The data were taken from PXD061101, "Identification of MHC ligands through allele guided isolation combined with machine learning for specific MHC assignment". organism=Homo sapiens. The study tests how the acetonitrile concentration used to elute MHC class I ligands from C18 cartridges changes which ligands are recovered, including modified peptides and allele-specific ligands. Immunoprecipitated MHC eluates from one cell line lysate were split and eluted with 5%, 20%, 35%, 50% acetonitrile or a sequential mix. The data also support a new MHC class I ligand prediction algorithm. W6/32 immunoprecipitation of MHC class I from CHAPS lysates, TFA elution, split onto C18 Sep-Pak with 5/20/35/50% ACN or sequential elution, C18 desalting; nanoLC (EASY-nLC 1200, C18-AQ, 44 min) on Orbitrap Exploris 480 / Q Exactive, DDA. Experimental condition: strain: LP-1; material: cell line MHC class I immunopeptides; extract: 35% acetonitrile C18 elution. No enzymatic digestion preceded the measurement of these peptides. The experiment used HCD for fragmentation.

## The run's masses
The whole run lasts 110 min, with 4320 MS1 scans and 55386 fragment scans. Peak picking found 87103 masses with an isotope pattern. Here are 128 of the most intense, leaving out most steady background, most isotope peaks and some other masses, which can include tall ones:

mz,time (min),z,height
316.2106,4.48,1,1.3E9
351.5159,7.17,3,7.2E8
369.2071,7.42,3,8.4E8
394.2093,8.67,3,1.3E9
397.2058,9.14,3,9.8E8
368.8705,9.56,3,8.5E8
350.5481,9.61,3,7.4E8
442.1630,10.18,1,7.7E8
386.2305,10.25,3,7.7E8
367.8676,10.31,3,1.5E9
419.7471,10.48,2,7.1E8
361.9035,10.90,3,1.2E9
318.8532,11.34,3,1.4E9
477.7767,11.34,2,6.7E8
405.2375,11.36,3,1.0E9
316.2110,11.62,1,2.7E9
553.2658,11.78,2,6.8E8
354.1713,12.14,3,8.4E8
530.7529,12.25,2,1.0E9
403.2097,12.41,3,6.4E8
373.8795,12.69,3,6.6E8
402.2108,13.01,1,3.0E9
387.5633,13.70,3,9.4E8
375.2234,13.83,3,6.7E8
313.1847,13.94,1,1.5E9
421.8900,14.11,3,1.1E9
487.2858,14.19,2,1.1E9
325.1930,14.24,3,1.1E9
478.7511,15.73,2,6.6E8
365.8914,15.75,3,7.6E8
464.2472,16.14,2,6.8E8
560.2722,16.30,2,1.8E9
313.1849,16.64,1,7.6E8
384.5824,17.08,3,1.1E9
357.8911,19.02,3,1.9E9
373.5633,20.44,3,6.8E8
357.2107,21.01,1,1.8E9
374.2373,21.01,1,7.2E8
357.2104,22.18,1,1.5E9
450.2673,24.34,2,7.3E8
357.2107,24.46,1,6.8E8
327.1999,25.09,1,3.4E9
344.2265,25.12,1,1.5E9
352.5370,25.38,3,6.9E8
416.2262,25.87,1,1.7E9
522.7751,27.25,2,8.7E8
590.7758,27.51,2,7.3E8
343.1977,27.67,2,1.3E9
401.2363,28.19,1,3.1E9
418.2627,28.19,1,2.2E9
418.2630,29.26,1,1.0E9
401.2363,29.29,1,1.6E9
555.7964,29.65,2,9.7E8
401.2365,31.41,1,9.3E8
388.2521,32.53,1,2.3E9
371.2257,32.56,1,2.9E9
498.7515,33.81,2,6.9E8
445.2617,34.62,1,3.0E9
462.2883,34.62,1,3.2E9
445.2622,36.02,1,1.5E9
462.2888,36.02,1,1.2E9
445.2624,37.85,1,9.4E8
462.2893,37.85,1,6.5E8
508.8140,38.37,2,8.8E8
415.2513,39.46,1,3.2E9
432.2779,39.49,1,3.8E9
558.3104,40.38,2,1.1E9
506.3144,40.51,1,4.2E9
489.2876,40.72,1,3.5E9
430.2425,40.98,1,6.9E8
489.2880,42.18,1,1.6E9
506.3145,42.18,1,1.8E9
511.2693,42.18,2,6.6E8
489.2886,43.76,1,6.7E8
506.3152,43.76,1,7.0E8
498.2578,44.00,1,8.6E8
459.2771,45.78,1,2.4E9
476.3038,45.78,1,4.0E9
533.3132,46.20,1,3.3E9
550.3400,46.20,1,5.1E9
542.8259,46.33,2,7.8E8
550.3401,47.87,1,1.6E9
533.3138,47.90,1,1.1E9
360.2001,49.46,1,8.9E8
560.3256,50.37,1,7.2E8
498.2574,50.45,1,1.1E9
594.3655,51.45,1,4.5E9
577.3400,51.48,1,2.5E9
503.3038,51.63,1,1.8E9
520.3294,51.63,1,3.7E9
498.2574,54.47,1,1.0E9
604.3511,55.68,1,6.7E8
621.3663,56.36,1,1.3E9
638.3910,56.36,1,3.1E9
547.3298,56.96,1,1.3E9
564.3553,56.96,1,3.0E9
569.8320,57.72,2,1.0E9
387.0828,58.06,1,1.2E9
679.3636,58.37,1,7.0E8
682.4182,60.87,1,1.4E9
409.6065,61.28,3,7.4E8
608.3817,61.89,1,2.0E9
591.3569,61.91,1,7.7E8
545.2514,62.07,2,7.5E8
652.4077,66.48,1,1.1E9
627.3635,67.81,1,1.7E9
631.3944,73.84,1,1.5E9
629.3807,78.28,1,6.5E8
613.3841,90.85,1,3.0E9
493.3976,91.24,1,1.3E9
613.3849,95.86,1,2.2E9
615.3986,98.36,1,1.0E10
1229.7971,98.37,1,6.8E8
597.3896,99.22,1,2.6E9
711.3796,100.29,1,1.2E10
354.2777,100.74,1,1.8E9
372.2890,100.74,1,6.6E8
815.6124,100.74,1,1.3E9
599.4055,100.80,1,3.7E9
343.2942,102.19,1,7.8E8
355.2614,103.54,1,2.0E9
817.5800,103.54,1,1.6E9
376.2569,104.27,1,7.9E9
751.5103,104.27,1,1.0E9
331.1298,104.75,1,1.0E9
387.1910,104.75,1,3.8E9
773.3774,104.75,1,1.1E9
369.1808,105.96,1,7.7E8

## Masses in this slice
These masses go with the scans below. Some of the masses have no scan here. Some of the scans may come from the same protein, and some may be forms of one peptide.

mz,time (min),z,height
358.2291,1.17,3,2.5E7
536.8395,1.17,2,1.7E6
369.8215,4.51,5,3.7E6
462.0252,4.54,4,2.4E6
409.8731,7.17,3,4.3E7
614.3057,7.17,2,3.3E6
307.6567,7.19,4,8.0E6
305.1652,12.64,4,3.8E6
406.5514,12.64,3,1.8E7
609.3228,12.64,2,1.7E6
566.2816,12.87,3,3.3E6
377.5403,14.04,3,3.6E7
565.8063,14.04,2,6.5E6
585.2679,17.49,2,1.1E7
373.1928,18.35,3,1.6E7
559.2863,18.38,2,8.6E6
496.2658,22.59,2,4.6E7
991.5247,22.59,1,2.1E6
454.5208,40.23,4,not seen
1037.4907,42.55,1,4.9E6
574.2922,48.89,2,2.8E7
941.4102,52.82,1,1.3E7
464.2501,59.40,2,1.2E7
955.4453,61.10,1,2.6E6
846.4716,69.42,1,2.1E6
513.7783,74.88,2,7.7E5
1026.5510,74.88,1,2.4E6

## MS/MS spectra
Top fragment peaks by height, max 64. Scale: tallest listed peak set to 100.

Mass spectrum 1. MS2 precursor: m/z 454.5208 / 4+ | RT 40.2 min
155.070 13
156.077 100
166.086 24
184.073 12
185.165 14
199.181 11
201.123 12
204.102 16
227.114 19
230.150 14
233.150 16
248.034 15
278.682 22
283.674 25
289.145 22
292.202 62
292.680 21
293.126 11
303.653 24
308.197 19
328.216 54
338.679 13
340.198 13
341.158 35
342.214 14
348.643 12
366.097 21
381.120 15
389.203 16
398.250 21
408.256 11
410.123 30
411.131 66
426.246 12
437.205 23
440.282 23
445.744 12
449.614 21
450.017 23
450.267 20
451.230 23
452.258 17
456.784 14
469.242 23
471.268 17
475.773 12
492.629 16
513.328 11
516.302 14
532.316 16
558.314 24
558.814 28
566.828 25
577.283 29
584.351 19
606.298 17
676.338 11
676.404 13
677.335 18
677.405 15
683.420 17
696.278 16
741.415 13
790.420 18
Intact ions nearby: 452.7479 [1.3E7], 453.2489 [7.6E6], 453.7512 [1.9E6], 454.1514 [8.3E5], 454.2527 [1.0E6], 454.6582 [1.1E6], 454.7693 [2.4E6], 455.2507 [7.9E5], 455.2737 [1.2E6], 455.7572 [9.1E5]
Fragment assignments: 156.077 [y1 +H]; 227.114 [y2 +A]; 340.198 [y3 +L]; 469.242 [y4 +E]; 606.298 [y5 +H]; 303.653 [y5++]; 677.335 [y6 +A]; 790.420 [y7 +I]; 452.258 [y8++ +I]; 516.302 [y9++ +K]; 566.828 [y10++ +T]; 471.268 [b4]; 584.351 [b5 +L]; 292.680 [b5++]; 683.420 [b6 +V]; 342.214 [b6++]; 456.784 [b8++ +TK]; 513.328 [b9++ +I]; 449.614 [b12+++ +IAH]; 492.629 [b13+++ +E]; 451.230 [y4-H2O]; 558.314 [y10-NH3++]; 283.674 [b5-H2O++]; 450.017 [precursor-H2O++++]; 450.267 [precursor-NH3++++]; 201.123 [int. VT]; 230.150 [int. TK]; 558.814 [y10-NH3++ isotope]
Top hit: ADRKLVTKIIAHELAH
Confidence in the match: high, 99%

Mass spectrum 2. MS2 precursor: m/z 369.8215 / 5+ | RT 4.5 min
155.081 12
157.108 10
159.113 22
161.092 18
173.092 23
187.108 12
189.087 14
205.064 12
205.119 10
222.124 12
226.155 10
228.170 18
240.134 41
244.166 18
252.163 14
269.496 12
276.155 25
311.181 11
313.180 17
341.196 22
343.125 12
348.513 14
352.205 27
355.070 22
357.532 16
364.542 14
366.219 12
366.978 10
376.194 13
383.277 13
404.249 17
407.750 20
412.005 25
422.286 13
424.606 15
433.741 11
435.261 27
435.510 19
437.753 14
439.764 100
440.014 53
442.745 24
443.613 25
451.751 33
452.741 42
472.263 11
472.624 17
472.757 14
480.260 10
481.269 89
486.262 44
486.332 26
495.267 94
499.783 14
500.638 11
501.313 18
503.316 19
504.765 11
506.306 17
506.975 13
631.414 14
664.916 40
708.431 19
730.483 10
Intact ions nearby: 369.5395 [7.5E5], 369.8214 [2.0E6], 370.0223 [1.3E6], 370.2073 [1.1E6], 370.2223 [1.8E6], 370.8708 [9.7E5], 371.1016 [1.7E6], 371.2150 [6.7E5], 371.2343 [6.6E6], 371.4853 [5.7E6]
Fragment assignments: 276.155 [y2 +KE]; 404.249 [y3 +K]; 503.316 [y4 +V]; 252.163 [y4++]; 631.414 [y5 +K]; 730.483 [y6 +V]; 244.166 [y6+++]; 422.286 [y7++ +I]; 486.332 [y8++ +K]; 424.606 [y11+++ +SNV]; 664.916 [y12++ +G]; 443.613 [y12+++]; 708.431 [y13++ +S]; 472.624 [y13+++]; 506.306 [y14+++ +T]; 173.092 [a2]; 366.219 [precursor-H2O^5]
Top hit: AEKTSGSNVKIVKVKKE
Confidence in the match: high, 99%

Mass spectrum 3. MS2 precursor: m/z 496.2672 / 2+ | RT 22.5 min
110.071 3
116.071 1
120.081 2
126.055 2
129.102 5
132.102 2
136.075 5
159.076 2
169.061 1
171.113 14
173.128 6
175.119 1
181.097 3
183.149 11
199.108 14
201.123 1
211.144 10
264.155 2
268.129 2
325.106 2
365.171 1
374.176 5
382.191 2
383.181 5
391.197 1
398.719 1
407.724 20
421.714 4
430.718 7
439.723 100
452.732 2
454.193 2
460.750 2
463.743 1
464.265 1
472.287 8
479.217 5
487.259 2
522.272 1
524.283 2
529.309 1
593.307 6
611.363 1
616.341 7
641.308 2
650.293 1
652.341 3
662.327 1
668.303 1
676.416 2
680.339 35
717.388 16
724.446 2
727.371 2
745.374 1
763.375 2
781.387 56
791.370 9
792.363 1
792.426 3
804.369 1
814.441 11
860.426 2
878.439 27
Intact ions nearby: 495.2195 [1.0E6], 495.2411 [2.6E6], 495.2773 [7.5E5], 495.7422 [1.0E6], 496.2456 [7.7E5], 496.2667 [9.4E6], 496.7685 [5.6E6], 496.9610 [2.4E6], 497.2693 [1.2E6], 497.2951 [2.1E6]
Fragment assignments: 132.102 [y1 +L]; 522.272 [y4 +RSM[Oxidation]]; 593.307 [y5 +A]; 680.339 [y6 +S]; 781.387 [y7 +T]; 391.197 [y7++]; 878.439 [y8 +P]; 439.723 [y8++]; 211.144 [b2 +IP]; 860.426 [b8]; 430.718 [b8++]; 529.309 [y5-CH4SO]; 616.341 [y6-CH4SO]; 662.327 [y6-H2O]; 717.388 [y7-CH4SO]; 763.375 [y7-H2O]; 382.191 [y7-H2O++]; 814.441 [y8-CH4SO]; 407.724 [y8-CH4SO++]; 421.714 [b8-H2O++]; 183.149 [a2]; 464.265 [precursor-CH4SO++]; 487.259 [precursor-H2O++]; 159.076 [int. SA]; 171.113 [int. PT-CO]; 181.097 [int. PT-H2O]; 199.108 [int. PT]
Top hit: IPTSARSM[Oxidation]L
Confidence in the match: high, 99%

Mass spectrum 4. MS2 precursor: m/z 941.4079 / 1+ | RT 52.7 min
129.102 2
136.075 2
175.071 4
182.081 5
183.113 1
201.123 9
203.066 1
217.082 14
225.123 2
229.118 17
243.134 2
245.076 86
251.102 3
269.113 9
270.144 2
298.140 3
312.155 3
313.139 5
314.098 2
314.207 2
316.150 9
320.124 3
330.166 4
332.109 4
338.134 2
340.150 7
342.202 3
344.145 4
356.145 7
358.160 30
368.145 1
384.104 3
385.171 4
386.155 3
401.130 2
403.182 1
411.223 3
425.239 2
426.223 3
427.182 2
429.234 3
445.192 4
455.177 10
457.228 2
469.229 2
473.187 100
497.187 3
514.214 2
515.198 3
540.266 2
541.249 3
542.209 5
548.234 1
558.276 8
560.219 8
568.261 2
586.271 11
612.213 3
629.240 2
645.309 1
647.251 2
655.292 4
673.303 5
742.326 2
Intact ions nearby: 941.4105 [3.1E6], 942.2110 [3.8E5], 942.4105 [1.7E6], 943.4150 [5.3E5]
Fragment assignments: 182.081 [y1 +Y]; 269.113 [y2 +S]; 356.145 [y3 +S]; 469.229 [y4 +I]; 245.076 [b2 +DE]; 358.160 [b3 +I]; 473.187 [b4 +D]; 586.271 [b5 +I]; 673.303 [b6 +S]; 251.102 [y2-H2O]; 338.134 [y3-H2O]; 455.177 [b4-H2O]; 568.261 [b5-H2O]; 655.292 [b6-H2O]; 742.326 [b7-H2O]; 217.082 [a2]; 330.166 [a3]; 445.192 [a4]; 558.276 [a5]; 645.309 [a6]; 175.071 [int. SS]; 183.113 [int. IS-H2O]; 201.123 [int. IS]; 225.123 [int. EI-H2O]; 229.118 [int. ID]; 243.134 [int. EI]; 298.140 [int. DIS-H2O]; 316.150 [int. DIS]; 342.202 [int. IDI]; 403.182 [int. DISS]; 429.234 [int. IDIS]; 136.075 [Imm-Y]
Top hit: DEIDISSY
Confidence in the match: high, 99%

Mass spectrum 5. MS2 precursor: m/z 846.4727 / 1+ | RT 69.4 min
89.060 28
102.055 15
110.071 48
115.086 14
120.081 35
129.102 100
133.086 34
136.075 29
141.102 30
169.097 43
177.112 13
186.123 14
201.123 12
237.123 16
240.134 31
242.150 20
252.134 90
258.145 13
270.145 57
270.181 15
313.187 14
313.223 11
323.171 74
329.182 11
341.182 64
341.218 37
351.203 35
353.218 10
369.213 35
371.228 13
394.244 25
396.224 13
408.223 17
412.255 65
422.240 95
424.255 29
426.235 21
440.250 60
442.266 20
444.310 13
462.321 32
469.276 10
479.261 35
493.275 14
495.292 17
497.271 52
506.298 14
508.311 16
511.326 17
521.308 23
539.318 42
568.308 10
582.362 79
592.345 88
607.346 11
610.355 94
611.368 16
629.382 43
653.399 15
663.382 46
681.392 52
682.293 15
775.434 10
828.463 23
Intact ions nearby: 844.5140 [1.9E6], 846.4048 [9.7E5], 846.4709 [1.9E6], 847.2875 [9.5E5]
Fragment assignments: 237.123 [y2 +AF]; 506.298 [y5 +VGL]; 607.346 [y6 +T]; 775.434 [y8 +PA]; 169.097 [b2 +AP]; 240.134 [b3 +A]; 341.182 [b4 +T]; 440.250 [b5 +V]; 497.271 [b6 +G]; 610.355 [b7 +L]; 681.392 [b8 +A]; 323.171 [b4-H2O]; 422.240 [b5-H2O]; 479.261 [b6-H2O]; 592.345 [b7-H2O]; 663.382 [b8-H2O]; 141.102 [a2]; 313.187 [a4]; 412.255 [a5]; 469.276 [a6]; 582.362 [a7]; 653.399 [a8]; 828.463 [precursor-H2O]; 201.123 [int. TV]; 242.150 [int. GLA]; 252.134 [int. PAT-H2O]; 258.145 [int. TVG]; 270.145 [int. PAT]; 270.181 [int. VGL]; 329.182 [int. ATVG]; 341.218 [int. VGLA]; 369.213 [int. PATV]; 371.228 [int. TVGL]; 426.235 [int. PATVG]; 539.318 [int. PATVGL]; 120.081 [Imm-F]
Top hit: APATVGLAF
Confidence in the match: high, 99%

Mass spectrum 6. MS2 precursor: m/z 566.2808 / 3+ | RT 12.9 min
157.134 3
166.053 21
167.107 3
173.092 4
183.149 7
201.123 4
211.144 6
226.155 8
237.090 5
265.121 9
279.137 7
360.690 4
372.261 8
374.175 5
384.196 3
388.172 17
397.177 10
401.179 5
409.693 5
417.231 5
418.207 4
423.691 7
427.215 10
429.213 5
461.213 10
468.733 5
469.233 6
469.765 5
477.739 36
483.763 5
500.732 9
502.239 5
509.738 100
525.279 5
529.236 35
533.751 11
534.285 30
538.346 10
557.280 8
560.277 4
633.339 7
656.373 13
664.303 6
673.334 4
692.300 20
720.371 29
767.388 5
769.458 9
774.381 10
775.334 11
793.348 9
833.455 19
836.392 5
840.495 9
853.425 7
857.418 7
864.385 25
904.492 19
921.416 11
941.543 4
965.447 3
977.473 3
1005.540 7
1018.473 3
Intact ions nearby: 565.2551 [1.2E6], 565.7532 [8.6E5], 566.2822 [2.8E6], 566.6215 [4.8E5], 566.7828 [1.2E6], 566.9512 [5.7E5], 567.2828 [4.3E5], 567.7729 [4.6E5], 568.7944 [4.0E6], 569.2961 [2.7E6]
Fragment assignments: 372.261 [y3 +PKK]; 633.339 [y5 +NM[Oxidation]]; 720.371 [y6 +S]; 360.690 [y6++]; 833.455 [y7 +L]; 417.231 [y7++]; 904.492 [y8 +A]; 1005.540 [y9 +T]; 401.179 [b3 +RDE]; 529.236 [b4 +Q]; 265.121 [b4++]; 692.300 [b5 +Y]; 793.348 [b6 +T]; 397.177 [b6++]; 864.385 [b7 +A]; 977.473 [b8 +L]; 656.373 [y6-CH4SO]; 769.458 [y7-CH4SO]; 840.495 [y8-CH4SO]; 941.543 [y9-CH4SO]; 775.334 [b6-H2O]; 388.172 [b6-H2O++]; 423.691 [b7-H2O++]; 664.303 [a5]; 836.392 [a7]; 560.277 [precursor-H2O+++]
Top hit: RDEQYTALSNM[Oxidation]PKK
Confidence in the match: high, 99%

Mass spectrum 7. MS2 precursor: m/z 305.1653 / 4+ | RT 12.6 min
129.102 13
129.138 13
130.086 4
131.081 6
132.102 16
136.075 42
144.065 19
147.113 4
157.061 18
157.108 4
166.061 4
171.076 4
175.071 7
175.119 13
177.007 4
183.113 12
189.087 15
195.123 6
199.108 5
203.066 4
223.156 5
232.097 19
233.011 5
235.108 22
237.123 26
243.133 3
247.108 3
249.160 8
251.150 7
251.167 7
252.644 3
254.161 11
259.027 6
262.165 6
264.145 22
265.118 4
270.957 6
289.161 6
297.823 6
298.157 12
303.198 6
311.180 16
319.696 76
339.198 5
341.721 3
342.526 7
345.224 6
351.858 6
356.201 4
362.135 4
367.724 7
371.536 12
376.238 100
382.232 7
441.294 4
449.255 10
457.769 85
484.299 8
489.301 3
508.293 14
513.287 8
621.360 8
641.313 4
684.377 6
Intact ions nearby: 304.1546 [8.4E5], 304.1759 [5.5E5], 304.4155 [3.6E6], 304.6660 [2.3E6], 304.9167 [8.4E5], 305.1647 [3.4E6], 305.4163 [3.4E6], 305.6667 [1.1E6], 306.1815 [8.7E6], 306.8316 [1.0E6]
Fragment assignments: 175.119 [y1 +R]; 345.224 [y3 +VA]; 251.167 [y4++ +R]; 319.696 [y5++ +H]; 376.238 [y6++ +L]; 457.769 [y7++ +Y]; 508.293 [y8++ +T]; 339.198 [y8+++]; 203.066 [b2 +SD]; 157.108 [y1-H2O]; 484.299 [y4-NH3]; 621.360 [y5-NH3]; 311.180 [y5-NH3++]; 367.724 [y6-NH3++]; 449.255 [y7-NH3++]; 175.071 [a2]; 223.156 [int. LH-CO]; 237.123 [int. TY-CO]; 247.108 [int. TY-H2O]; 251.150 [int. LH]; 265.118 [int. TY]; 136.075 [Imm-Y]
Top hit: SDTYLHRVAR
Confidence in the match: high, 99%

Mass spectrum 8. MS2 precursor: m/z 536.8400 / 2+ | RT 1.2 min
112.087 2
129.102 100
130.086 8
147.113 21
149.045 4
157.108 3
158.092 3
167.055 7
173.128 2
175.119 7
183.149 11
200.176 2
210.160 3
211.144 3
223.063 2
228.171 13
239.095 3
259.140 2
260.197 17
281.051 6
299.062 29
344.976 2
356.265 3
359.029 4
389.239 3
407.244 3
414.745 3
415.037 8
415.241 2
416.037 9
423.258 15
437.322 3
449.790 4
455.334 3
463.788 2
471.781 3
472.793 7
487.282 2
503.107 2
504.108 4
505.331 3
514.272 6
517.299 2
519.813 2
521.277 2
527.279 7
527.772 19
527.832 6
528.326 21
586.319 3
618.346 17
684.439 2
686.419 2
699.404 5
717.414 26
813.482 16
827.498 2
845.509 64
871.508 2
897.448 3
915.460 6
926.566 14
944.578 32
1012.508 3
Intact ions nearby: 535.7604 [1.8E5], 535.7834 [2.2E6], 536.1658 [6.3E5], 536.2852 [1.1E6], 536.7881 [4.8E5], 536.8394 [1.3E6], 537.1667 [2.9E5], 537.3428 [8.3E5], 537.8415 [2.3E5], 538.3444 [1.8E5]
Fragment assignments: 147.113 [y1 +K]; 260.197 [y2 +L]; 389.239 [y3 +E]; 517.299 [y4 +Q]; 618.346 [y5 +T]; 717.414 [y6 +V]; 845.509 [y7 +K]; 423.258 [y7++]; 944.578 [y8 +V]; 472.793 [y8++]; 228.171 [b2 +KV]; 356.265 [b3 +K]; 455.334 [b4 +V]; 684.439 [b6 +TQ]; 813.482 [b7 +E]; 407.244 [b7++]; 926.566 [b8 +L]; 463.788 [b8++]; 129.102 [y1-H2O]; 130.086 [y1-NH3]; 699.404 [y6-H2O]; 827.498 [y7-H2O]; 414.745 [y7-NH3++]; 210.160 [b2-H2O]; 211.144 [b2-NH3]; 437.322 [b4-H2O]; 200.176 [a2]; 527.832 [precursor-H2O++]; 528.326 [precursor-NH3++]
Top hit: KVKVTQELK
Confidence in the match: high, 99%

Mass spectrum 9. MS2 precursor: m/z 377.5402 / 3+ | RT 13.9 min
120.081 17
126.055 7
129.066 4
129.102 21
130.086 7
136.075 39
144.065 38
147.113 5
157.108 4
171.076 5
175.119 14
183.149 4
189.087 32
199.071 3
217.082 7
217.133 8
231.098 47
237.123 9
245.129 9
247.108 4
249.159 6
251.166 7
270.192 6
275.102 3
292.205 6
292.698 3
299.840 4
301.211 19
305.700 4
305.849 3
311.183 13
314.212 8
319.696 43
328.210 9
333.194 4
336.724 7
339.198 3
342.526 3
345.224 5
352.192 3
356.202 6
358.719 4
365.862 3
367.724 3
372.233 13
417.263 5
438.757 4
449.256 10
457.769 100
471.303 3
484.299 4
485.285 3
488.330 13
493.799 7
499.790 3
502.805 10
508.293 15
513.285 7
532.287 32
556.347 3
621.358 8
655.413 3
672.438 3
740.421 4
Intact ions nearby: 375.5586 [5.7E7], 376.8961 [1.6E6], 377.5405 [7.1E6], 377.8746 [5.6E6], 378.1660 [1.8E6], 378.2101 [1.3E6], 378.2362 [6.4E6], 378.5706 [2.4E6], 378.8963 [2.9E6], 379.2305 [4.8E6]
Relative to scan 7, this peptide measures about 87.03 Da lighter. Recurring here: scan 7's y1, y3, y4++, y5++, y7++, y8++ and y8+++.
Fragment assignments: 175.119 [y1 +R]; 345.224 [y3 +VA]; 251.166 [y4++ +R]; 319.696 [y5++ +H]; 457.769 [y7++ +YL]; 508.293 [y8++ +T]; 339.198 [y8+++]; 217.082 [b2 +DT]; 157.108 [y1-H2O]; 484.299 [y4-NH3]; 621.358 [y5-NH3]; 311.183 [y5-NH3++]; 367.724 [y6-NH3++]; 449.256 [y7-NH3++]; 199.071 [b2-H2O]; 189.087 [a2]; 136.075 [Imm-Y]
Top hit: DTYLHRVAR
Confidence in the match: high, 99%

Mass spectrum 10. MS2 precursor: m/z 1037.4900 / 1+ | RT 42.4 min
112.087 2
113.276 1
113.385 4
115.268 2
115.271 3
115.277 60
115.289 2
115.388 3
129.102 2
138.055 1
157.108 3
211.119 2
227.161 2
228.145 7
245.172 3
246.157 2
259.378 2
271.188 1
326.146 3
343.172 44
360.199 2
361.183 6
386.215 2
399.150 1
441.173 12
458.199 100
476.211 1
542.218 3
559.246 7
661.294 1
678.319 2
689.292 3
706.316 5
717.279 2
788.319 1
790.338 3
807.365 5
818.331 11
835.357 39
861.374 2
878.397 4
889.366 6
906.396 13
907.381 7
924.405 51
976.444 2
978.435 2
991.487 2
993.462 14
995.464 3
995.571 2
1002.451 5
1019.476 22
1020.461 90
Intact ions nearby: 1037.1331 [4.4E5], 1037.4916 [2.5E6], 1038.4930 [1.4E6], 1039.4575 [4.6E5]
Fragment assignments: 228.145 [b2 +RA]; 343.172 [b3 +D]; 458.199 [b4 +D]; 559.246 [b5 +T]; 706.316 [b6 +F]; 835.357 [b7 +E]; 906.396 [b8 +A]; 441.173 [b4-NH3]; 542.218 [b5-NH3]; 689.292 [b6-NH3]; 818.331 [b7-NH3]; 889.366 [b8-NH3]; 678.319 [a6]; 807.365 [a7]; 878.397 [a8]; 1019.476 [precursor-H2O]; 1020.461 [precursor-NH3]; 112.087 [Imm-R-NH3]
Top hit: RADDTFEAL
Confidence in the match: high, 99%

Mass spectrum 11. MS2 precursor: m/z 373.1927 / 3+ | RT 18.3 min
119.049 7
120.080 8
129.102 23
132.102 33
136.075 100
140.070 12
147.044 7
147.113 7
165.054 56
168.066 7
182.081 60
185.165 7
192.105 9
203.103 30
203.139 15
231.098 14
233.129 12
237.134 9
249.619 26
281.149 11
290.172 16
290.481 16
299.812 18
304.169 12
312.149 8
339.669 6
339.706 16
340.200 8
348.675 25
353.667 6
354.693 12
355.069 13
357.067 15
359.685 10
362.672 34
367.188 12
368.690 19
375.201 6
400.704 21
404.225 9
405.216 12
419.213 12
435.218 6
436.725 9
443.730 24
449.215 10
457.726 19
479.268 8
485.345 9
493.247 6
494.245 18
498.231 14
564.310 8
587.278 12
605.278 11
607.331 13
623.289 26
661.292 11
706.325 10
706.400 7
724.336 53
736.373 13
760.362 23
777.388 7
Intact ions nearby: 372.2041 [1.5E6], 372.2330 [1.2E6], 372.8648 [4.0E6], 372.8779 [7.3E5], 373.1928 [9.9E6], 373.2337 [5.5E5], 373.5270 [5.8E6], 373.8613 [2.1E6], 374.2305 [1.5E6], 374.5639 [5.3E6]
Fragment assignments: 182.081 [y1 +Y]; 281.149 [y2 +V]; 231.098 [b2 +TE]; 587.278 [b5 +AER]; 724.336 [b6 +H]; 362.672 [b6++]; 419.213 [b7++ +L]; 706.325 [b6-H2O]; 353.667 [b6-H2O++]; 203.103 [a2]; 367.188 [precursor-H2O+++]; 494.245 [int. AERH]; 136.075 [Imm-Y]
Top hit: TEAERHLVY
Confidence in the match: high, 99%

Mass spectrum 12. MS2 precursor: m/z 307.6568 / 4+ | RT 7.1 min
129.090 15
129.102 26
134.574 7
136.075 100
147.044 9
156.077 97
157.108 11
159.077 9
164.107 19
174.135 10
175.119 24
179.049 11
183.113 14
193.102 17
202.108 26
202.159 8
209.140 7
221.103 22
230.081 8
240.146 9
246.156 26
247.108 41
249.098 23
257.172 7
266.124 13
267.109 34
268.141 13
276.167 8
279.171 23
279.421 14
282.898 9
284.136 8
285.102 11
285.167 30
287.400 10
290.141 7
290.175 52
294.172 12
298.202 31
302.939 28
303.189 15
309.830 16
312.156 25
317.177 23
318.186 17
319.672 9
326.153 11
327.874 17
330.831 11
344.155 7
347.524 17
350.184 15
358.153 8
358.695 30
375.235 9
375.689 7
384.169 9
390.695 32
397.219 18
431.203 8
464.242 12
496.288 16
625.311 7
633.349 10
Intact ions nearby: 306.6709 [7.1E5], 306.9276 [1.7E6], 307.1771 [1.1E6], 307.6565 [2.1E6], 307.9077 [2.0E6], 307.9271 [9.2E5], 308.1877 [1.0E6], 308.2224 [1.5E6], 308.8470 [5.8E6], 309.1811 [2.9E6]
Fragment assignments: 156.077 [y1 +H]; 284.136 [y2 +Q]; 397.219 [y3 +L]; 496.288 [y4 +V]; 633.349 [y5 +H]; 317.177 [y5++]; 390.695 [y6++ +M[Oxidation]]; 285.167 [b2 +RQ]; 266.124 [y2-H2O]; 267.109 [y2-NH3]; 358.695 [y6-CH4SO++]; 268.141 [b2-NH3]; 134.574 [b2-NH3++]; 431.203 [b3-NH3]; 358.153 [b5-NH3++]; 257.172 [a2]; 384.169 [int. M[Oxidation]HV]; 136.075 [Imm-Y]
Top hit: RQYM[Oxidation]HVLQH
Confidence in the match: high, 99%

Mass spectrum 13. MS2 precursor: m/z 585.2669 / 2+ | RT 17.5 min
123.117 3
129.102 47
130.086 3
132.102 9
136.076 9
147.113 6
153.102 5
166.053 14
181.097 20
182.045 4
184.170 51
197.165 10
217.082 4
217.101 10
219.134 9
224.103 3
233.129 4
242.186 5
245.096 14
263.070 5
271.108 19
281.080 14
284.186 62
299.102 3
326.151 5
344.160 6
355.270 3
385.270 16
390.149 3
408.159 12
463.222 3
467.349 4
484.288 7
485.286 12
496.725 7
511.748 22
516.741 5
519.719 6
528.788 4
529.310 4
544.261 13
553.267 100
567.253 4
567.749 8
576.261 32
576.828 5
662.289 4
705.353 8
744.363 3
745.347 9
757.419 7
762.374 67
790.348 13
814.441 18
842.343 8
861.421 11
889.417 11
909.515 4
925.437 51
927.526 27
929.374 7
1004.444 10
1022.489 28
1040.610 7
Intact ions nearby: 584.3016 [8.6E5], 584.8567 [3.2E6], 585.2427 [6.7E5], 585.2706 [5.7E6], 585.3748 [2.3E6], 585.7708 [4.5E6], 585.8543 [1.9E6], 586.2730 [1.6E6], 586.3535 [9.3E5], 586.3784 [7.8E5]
Fragment assignments: 132.102 [y1 +L]; 219.134 [y2 +S]; 705.353 [y6]; 762.374 [y7 +G]; 925.437 [y8 +Y]; 463.222 [y8++]; 1022.489 [y9 +P]; 511.748 [y9++]; 245.096 [b2 +M[Oxidation]P]; 408.159 [b3 +Y]; 519.719 [b9++]; 744.363 [y7-H2O]; 745.347 [y7-NH3]; 181.097 [b2-CH4SO]; 344.160 [b3-CH4SO]; 390.149 [b3-H2O]; 217.101 [a2]; 553.267 [precursor-CH4SO++]; 576.261 [precursor-H2O++]; 136.076 [Imm-Y]
Top hit: M[Oxidation]PYGSRENSL
Confidence in the match: high, 99%
Another precursor seems to contribute: DRFENQVDM[Oxidation]/2 at m/z 585.25, with 166.053 [y1]; 281.080 [y2]; 662.289 [b5]; 790.348 [b6]; 889.417 [b7]; 1004.444 [b8]

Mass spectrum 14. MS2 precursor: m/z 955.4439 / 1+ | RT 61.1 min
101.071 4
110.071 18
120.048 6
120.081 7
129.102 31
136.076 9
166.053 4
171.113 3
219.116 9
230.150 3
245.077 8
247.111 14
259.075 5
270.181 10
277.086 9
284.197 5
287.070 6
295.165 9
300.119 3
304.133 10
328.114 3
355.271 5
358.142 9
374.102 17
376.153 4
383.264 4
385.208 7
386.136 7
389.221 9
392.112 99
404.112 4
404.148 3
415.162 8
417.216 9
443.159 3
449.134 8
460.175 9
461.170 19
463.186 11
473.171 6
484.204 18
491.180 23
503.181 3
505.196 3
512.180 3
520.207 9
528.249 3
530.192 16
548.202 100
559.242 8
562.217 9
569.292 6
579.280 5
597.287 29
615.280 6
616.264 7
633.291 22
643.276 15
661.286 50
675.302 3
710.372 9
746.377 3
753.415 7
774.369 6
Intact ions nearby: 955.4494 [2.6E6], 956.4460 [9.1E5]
Fragment assignments: 295.165 [y2 +IY]; 245.077 [b2 +DE]; 392.112 [b3 +M[Oxidation]]; 491.180 [b4 +V]; 548.202 [b5 +G]; 661.286 [b6 +I]; 774.369 [b7 +I]; 328.114 [b3-CH4SO]; 473.171 [b4-H2O]; 484.204 [b5-CH4SO]; 530.192 [b5-H2O]; 597.287 [b6-CH4SO]; 643.276 [b6-H2O]; 710.372 [b7-CH4SO]; 463.186 [a4]; 520.207 [a5]; 633.291 [a6]; 746.377 [a7]; 171.113 [int. GI]; 219.116 [int. M[Oxidation]V-CO]; 247.111 [int. M[Oxidation]V]; 259.075 [int. EM[Oxidation]-H2O]; 270.181 [int. VGI]; 277.086 [int. EM[Oxidation]]; 284.197 [int. GII]; 304.133 [int. M[Oxidation]VG]; 358.142 [int. EM[Oxidation]V-H2O]; 376.153 [int. EM[Oxidation]V]; 383.264 [int. VGII]; 417.216 [int. M[Oxidation]VGI]; 136.076 [Imm-Y]
Top hit: DEM[Oxidation]VGIIY
Confidence in the match: high, 99%

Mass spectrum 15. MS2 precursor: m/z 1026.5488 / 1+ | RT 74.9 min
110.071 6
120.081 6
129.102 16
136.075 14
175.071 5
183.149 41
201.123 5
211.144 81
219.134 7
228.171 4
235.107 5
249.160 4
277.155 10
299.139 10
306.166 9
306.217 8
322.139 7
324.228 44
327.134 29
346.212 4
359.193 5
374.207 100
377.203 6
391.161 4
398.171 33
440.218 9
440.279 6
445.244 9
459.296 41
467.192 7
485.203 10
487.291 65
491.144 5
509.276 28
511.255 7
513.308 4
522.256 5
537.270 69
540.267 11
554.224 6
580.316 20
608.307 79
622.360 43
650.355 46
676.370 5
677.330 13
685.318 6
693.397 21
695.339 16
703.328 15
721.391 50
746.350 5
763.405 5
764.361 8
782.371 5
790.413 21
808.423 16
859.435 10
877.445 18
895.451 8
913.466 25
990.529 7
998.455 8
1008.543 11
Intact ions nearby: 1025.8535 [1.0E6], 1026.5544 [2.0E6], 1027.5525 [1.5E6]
Fragment assignments: 219.134 [y2 +SL]; 306.166 [y3 +S]; 377.203 [y4 +A]; 540.267 [y5 +Y]; 703.328 [y6 +Y]; 913.466 [y8 +PI]; 211.144 [b2 +IP]; 324.228 [b3 +I]; 487.291 [b4 +Y]; 650.355 [b5 +Y]; 721.391 [b6 +A]; 808.423 [b7 +S]; 895.451 [b8 +S]; 201.123 [y2-H2O]; 359.193 [y4-H2O]; 522.256 [y5-H2O]; 685.318 [y6-H2O]; 790.413 [b7-H2O]; 877.445 [b8-H2O]; 183.149 [a2]; 459.296 [a4]; 622.360 [a5]; 693.397 [a6]; 1008.543 [precursor-H2O]; 175.071 [int. SS]; 235.107 [int. YA]; 249.160 [int. IY-CO]; 277.155 [int. IY]; 299.139 [int. YY-CO]; 322.139 [int. YAS]; 327.134 [int. YY]; 374.207 [int. PIY]; 398.171 [int. YYA]; 440.218 [int. IYY]; 485.203 [int. YYAS]; 511.255 [int. IYYA]; 537.270 [int. PIYY]; 608.307 [int. PIYYA]; 695.339 [int. PIYYAS]; 136.075 [Imm-Y]
Top hit: IPIYYASSL
Confidence in the match: high, 99%

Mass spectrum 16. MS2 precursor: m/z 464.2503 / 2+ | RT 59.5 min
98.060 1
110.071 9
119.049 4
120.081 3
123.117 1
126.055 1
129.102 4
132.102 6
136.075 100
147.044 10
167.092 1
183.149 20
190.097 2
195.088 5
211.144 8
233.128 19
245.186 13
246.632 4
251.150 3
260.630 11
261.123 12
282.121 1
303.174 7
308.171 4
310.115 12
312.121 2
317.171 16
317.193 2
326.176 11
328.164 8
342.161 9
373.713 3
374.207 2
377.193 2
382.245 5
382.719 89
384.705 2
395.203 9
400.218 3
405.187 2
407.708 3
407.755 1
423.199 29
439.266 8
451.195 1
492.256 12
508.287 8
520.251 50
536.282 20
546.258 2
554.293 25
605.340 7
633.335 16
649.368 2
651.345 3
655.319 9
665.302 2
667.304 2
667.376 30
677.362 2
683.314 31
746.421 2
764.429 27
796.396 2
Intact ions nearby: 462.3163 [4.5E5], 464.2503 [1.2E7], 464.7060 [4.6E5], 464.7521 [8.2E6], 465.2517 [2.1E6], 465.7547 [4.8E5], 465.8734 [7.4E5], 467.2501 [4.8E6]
Fragment assignments: 132.102 [y1 +L]; 245.186 [y2 +I]; 382.245 [y3 +H]; 439.266 [y4 +G]; 554.293 [y5 +D]; 667.376 [y6 +L]; 764.429 [y7 +P]; 382.719 [y7++]; 261.123 [b2 +YP]; 374.207 [b3 +L]; 546.258 [b5 +DG]; 683.314 [b6 +H]; 342.161 [b6++]; 796.396 [b7 +I]; 536.282 [y5-H2O]; 649.368 [y6-H2O]; 746.421 [y7-H2O]; 373.713 [y7-H2O++]; 665.302 [b6-H2O]; 233.128 [a2]; 655.319 [a6]; 167.092 [int. GH-CO]; 183.149 [int. PL-CO]; 195.088 [int. GH]; 211.144 [int. PL]; 251.150 [int. HI]; 308.171 [int. GHI]; 310.115 [int. DGH]; 423.199 [int. LDGH]; 520.251 [int. PLDGH]; 633.335 [int. PLDGHI]; 110.071 [Imm-H]; 136.075 [Imm-Y]
Top hit: YPLDGHIL
Confidence in the match: high, 99%

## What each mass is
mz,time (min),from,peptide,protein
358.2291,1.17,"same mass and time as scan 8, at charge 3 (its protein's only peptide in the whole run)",KVKVTQELK,FCHSD2 (rests on one peptide)
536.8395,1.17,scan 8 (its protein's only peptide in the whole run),KVKVTQELK,FCHSD2 (rests on one peptide)
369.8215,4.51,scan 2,AEKTSGSNVKIVKVKKE,ATP5F1E
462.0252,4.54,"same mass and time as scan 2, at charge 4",AEKTSGSNVKIVKVKKE,ATP5F1E
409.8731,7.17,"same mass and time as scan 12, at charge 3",RQYM[Oxidation]HVLQH,FAM216A
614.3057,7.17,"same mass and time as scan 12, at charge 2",RQYM[Oxidation]HVLQH,FAM216A
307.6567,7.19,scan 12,RQYM[Oxidation]HVLQH,FAM216A
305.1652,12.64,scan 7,SDTYLHRVAR,DDX39B (or a close relative)
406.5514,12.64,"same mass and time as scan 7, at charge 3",SDTYLHRVAR,DDX39B (or a close relative)
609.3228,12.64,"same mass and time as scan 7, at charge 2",SDTYLHRVAR,DDX39B (or a close relative)
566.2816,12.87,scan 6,RDEQYTALSNM[Oxidation]PKK,LNPEP
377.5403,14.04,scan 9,DTYLHRVAR,DDX39B (or a close relative)
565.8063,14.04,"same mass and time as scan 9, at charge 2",DTYLHRVAR,DDX39B (or a close relative)
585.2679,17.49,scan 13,M[Oxidation]PYGSRENSL,DPP9
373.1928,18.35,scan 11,TEAERHLVY,SETD6
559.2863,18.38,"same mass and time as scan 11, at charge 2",TEAERHLVY,SETD6
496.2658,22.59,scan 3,IPTSARSM[Oxidation]L,GATAD2B
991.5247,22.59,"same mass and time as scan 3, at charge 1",IPTSARSM[Oxidation]L,GATAD2B
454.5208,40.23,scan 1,ADRKLVTKIIAHELAH,LNPEP
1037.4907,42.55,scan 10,RADDTFEAL,ELOB
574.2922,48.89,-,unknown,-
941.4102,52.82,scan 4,DEIDISSY,DDX39B
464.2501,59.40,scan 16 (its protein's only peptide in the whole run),YPLDGHIL,TRIP6 (or a close relative) (rests on one peptide)
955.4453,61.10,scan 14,DEM[Oxidation]VGIIY,SNRNP200
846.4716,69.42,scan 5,APATVGLAF,ELOB
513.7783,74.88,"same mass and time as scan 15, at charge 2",IPIYYASSL,CPSF3
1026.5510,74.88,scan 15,IPIYYASSL,CPSF3

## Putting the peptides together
- Scans 1 and 6: 2 peptides of Leucyl-cystinyl aminopeptidase (LNPEP, Q9UIQ6). These scans cover residues 321-334 and 453-468 of its 1025 residues.
- Scans 4, 7 and 9: 3 peptides of Spliceosome RNA helicase DDX39B (DDX39B, Q13838). These scans cover residues 368-377 and 416-423 of its 428 residues. 2 of the peptides could also come from a close relative.
- Scans 5 and 10: 2 peptides of Elongin-B (ELOB, Q15370). These scans cover residues 71-88 of its 118 residues.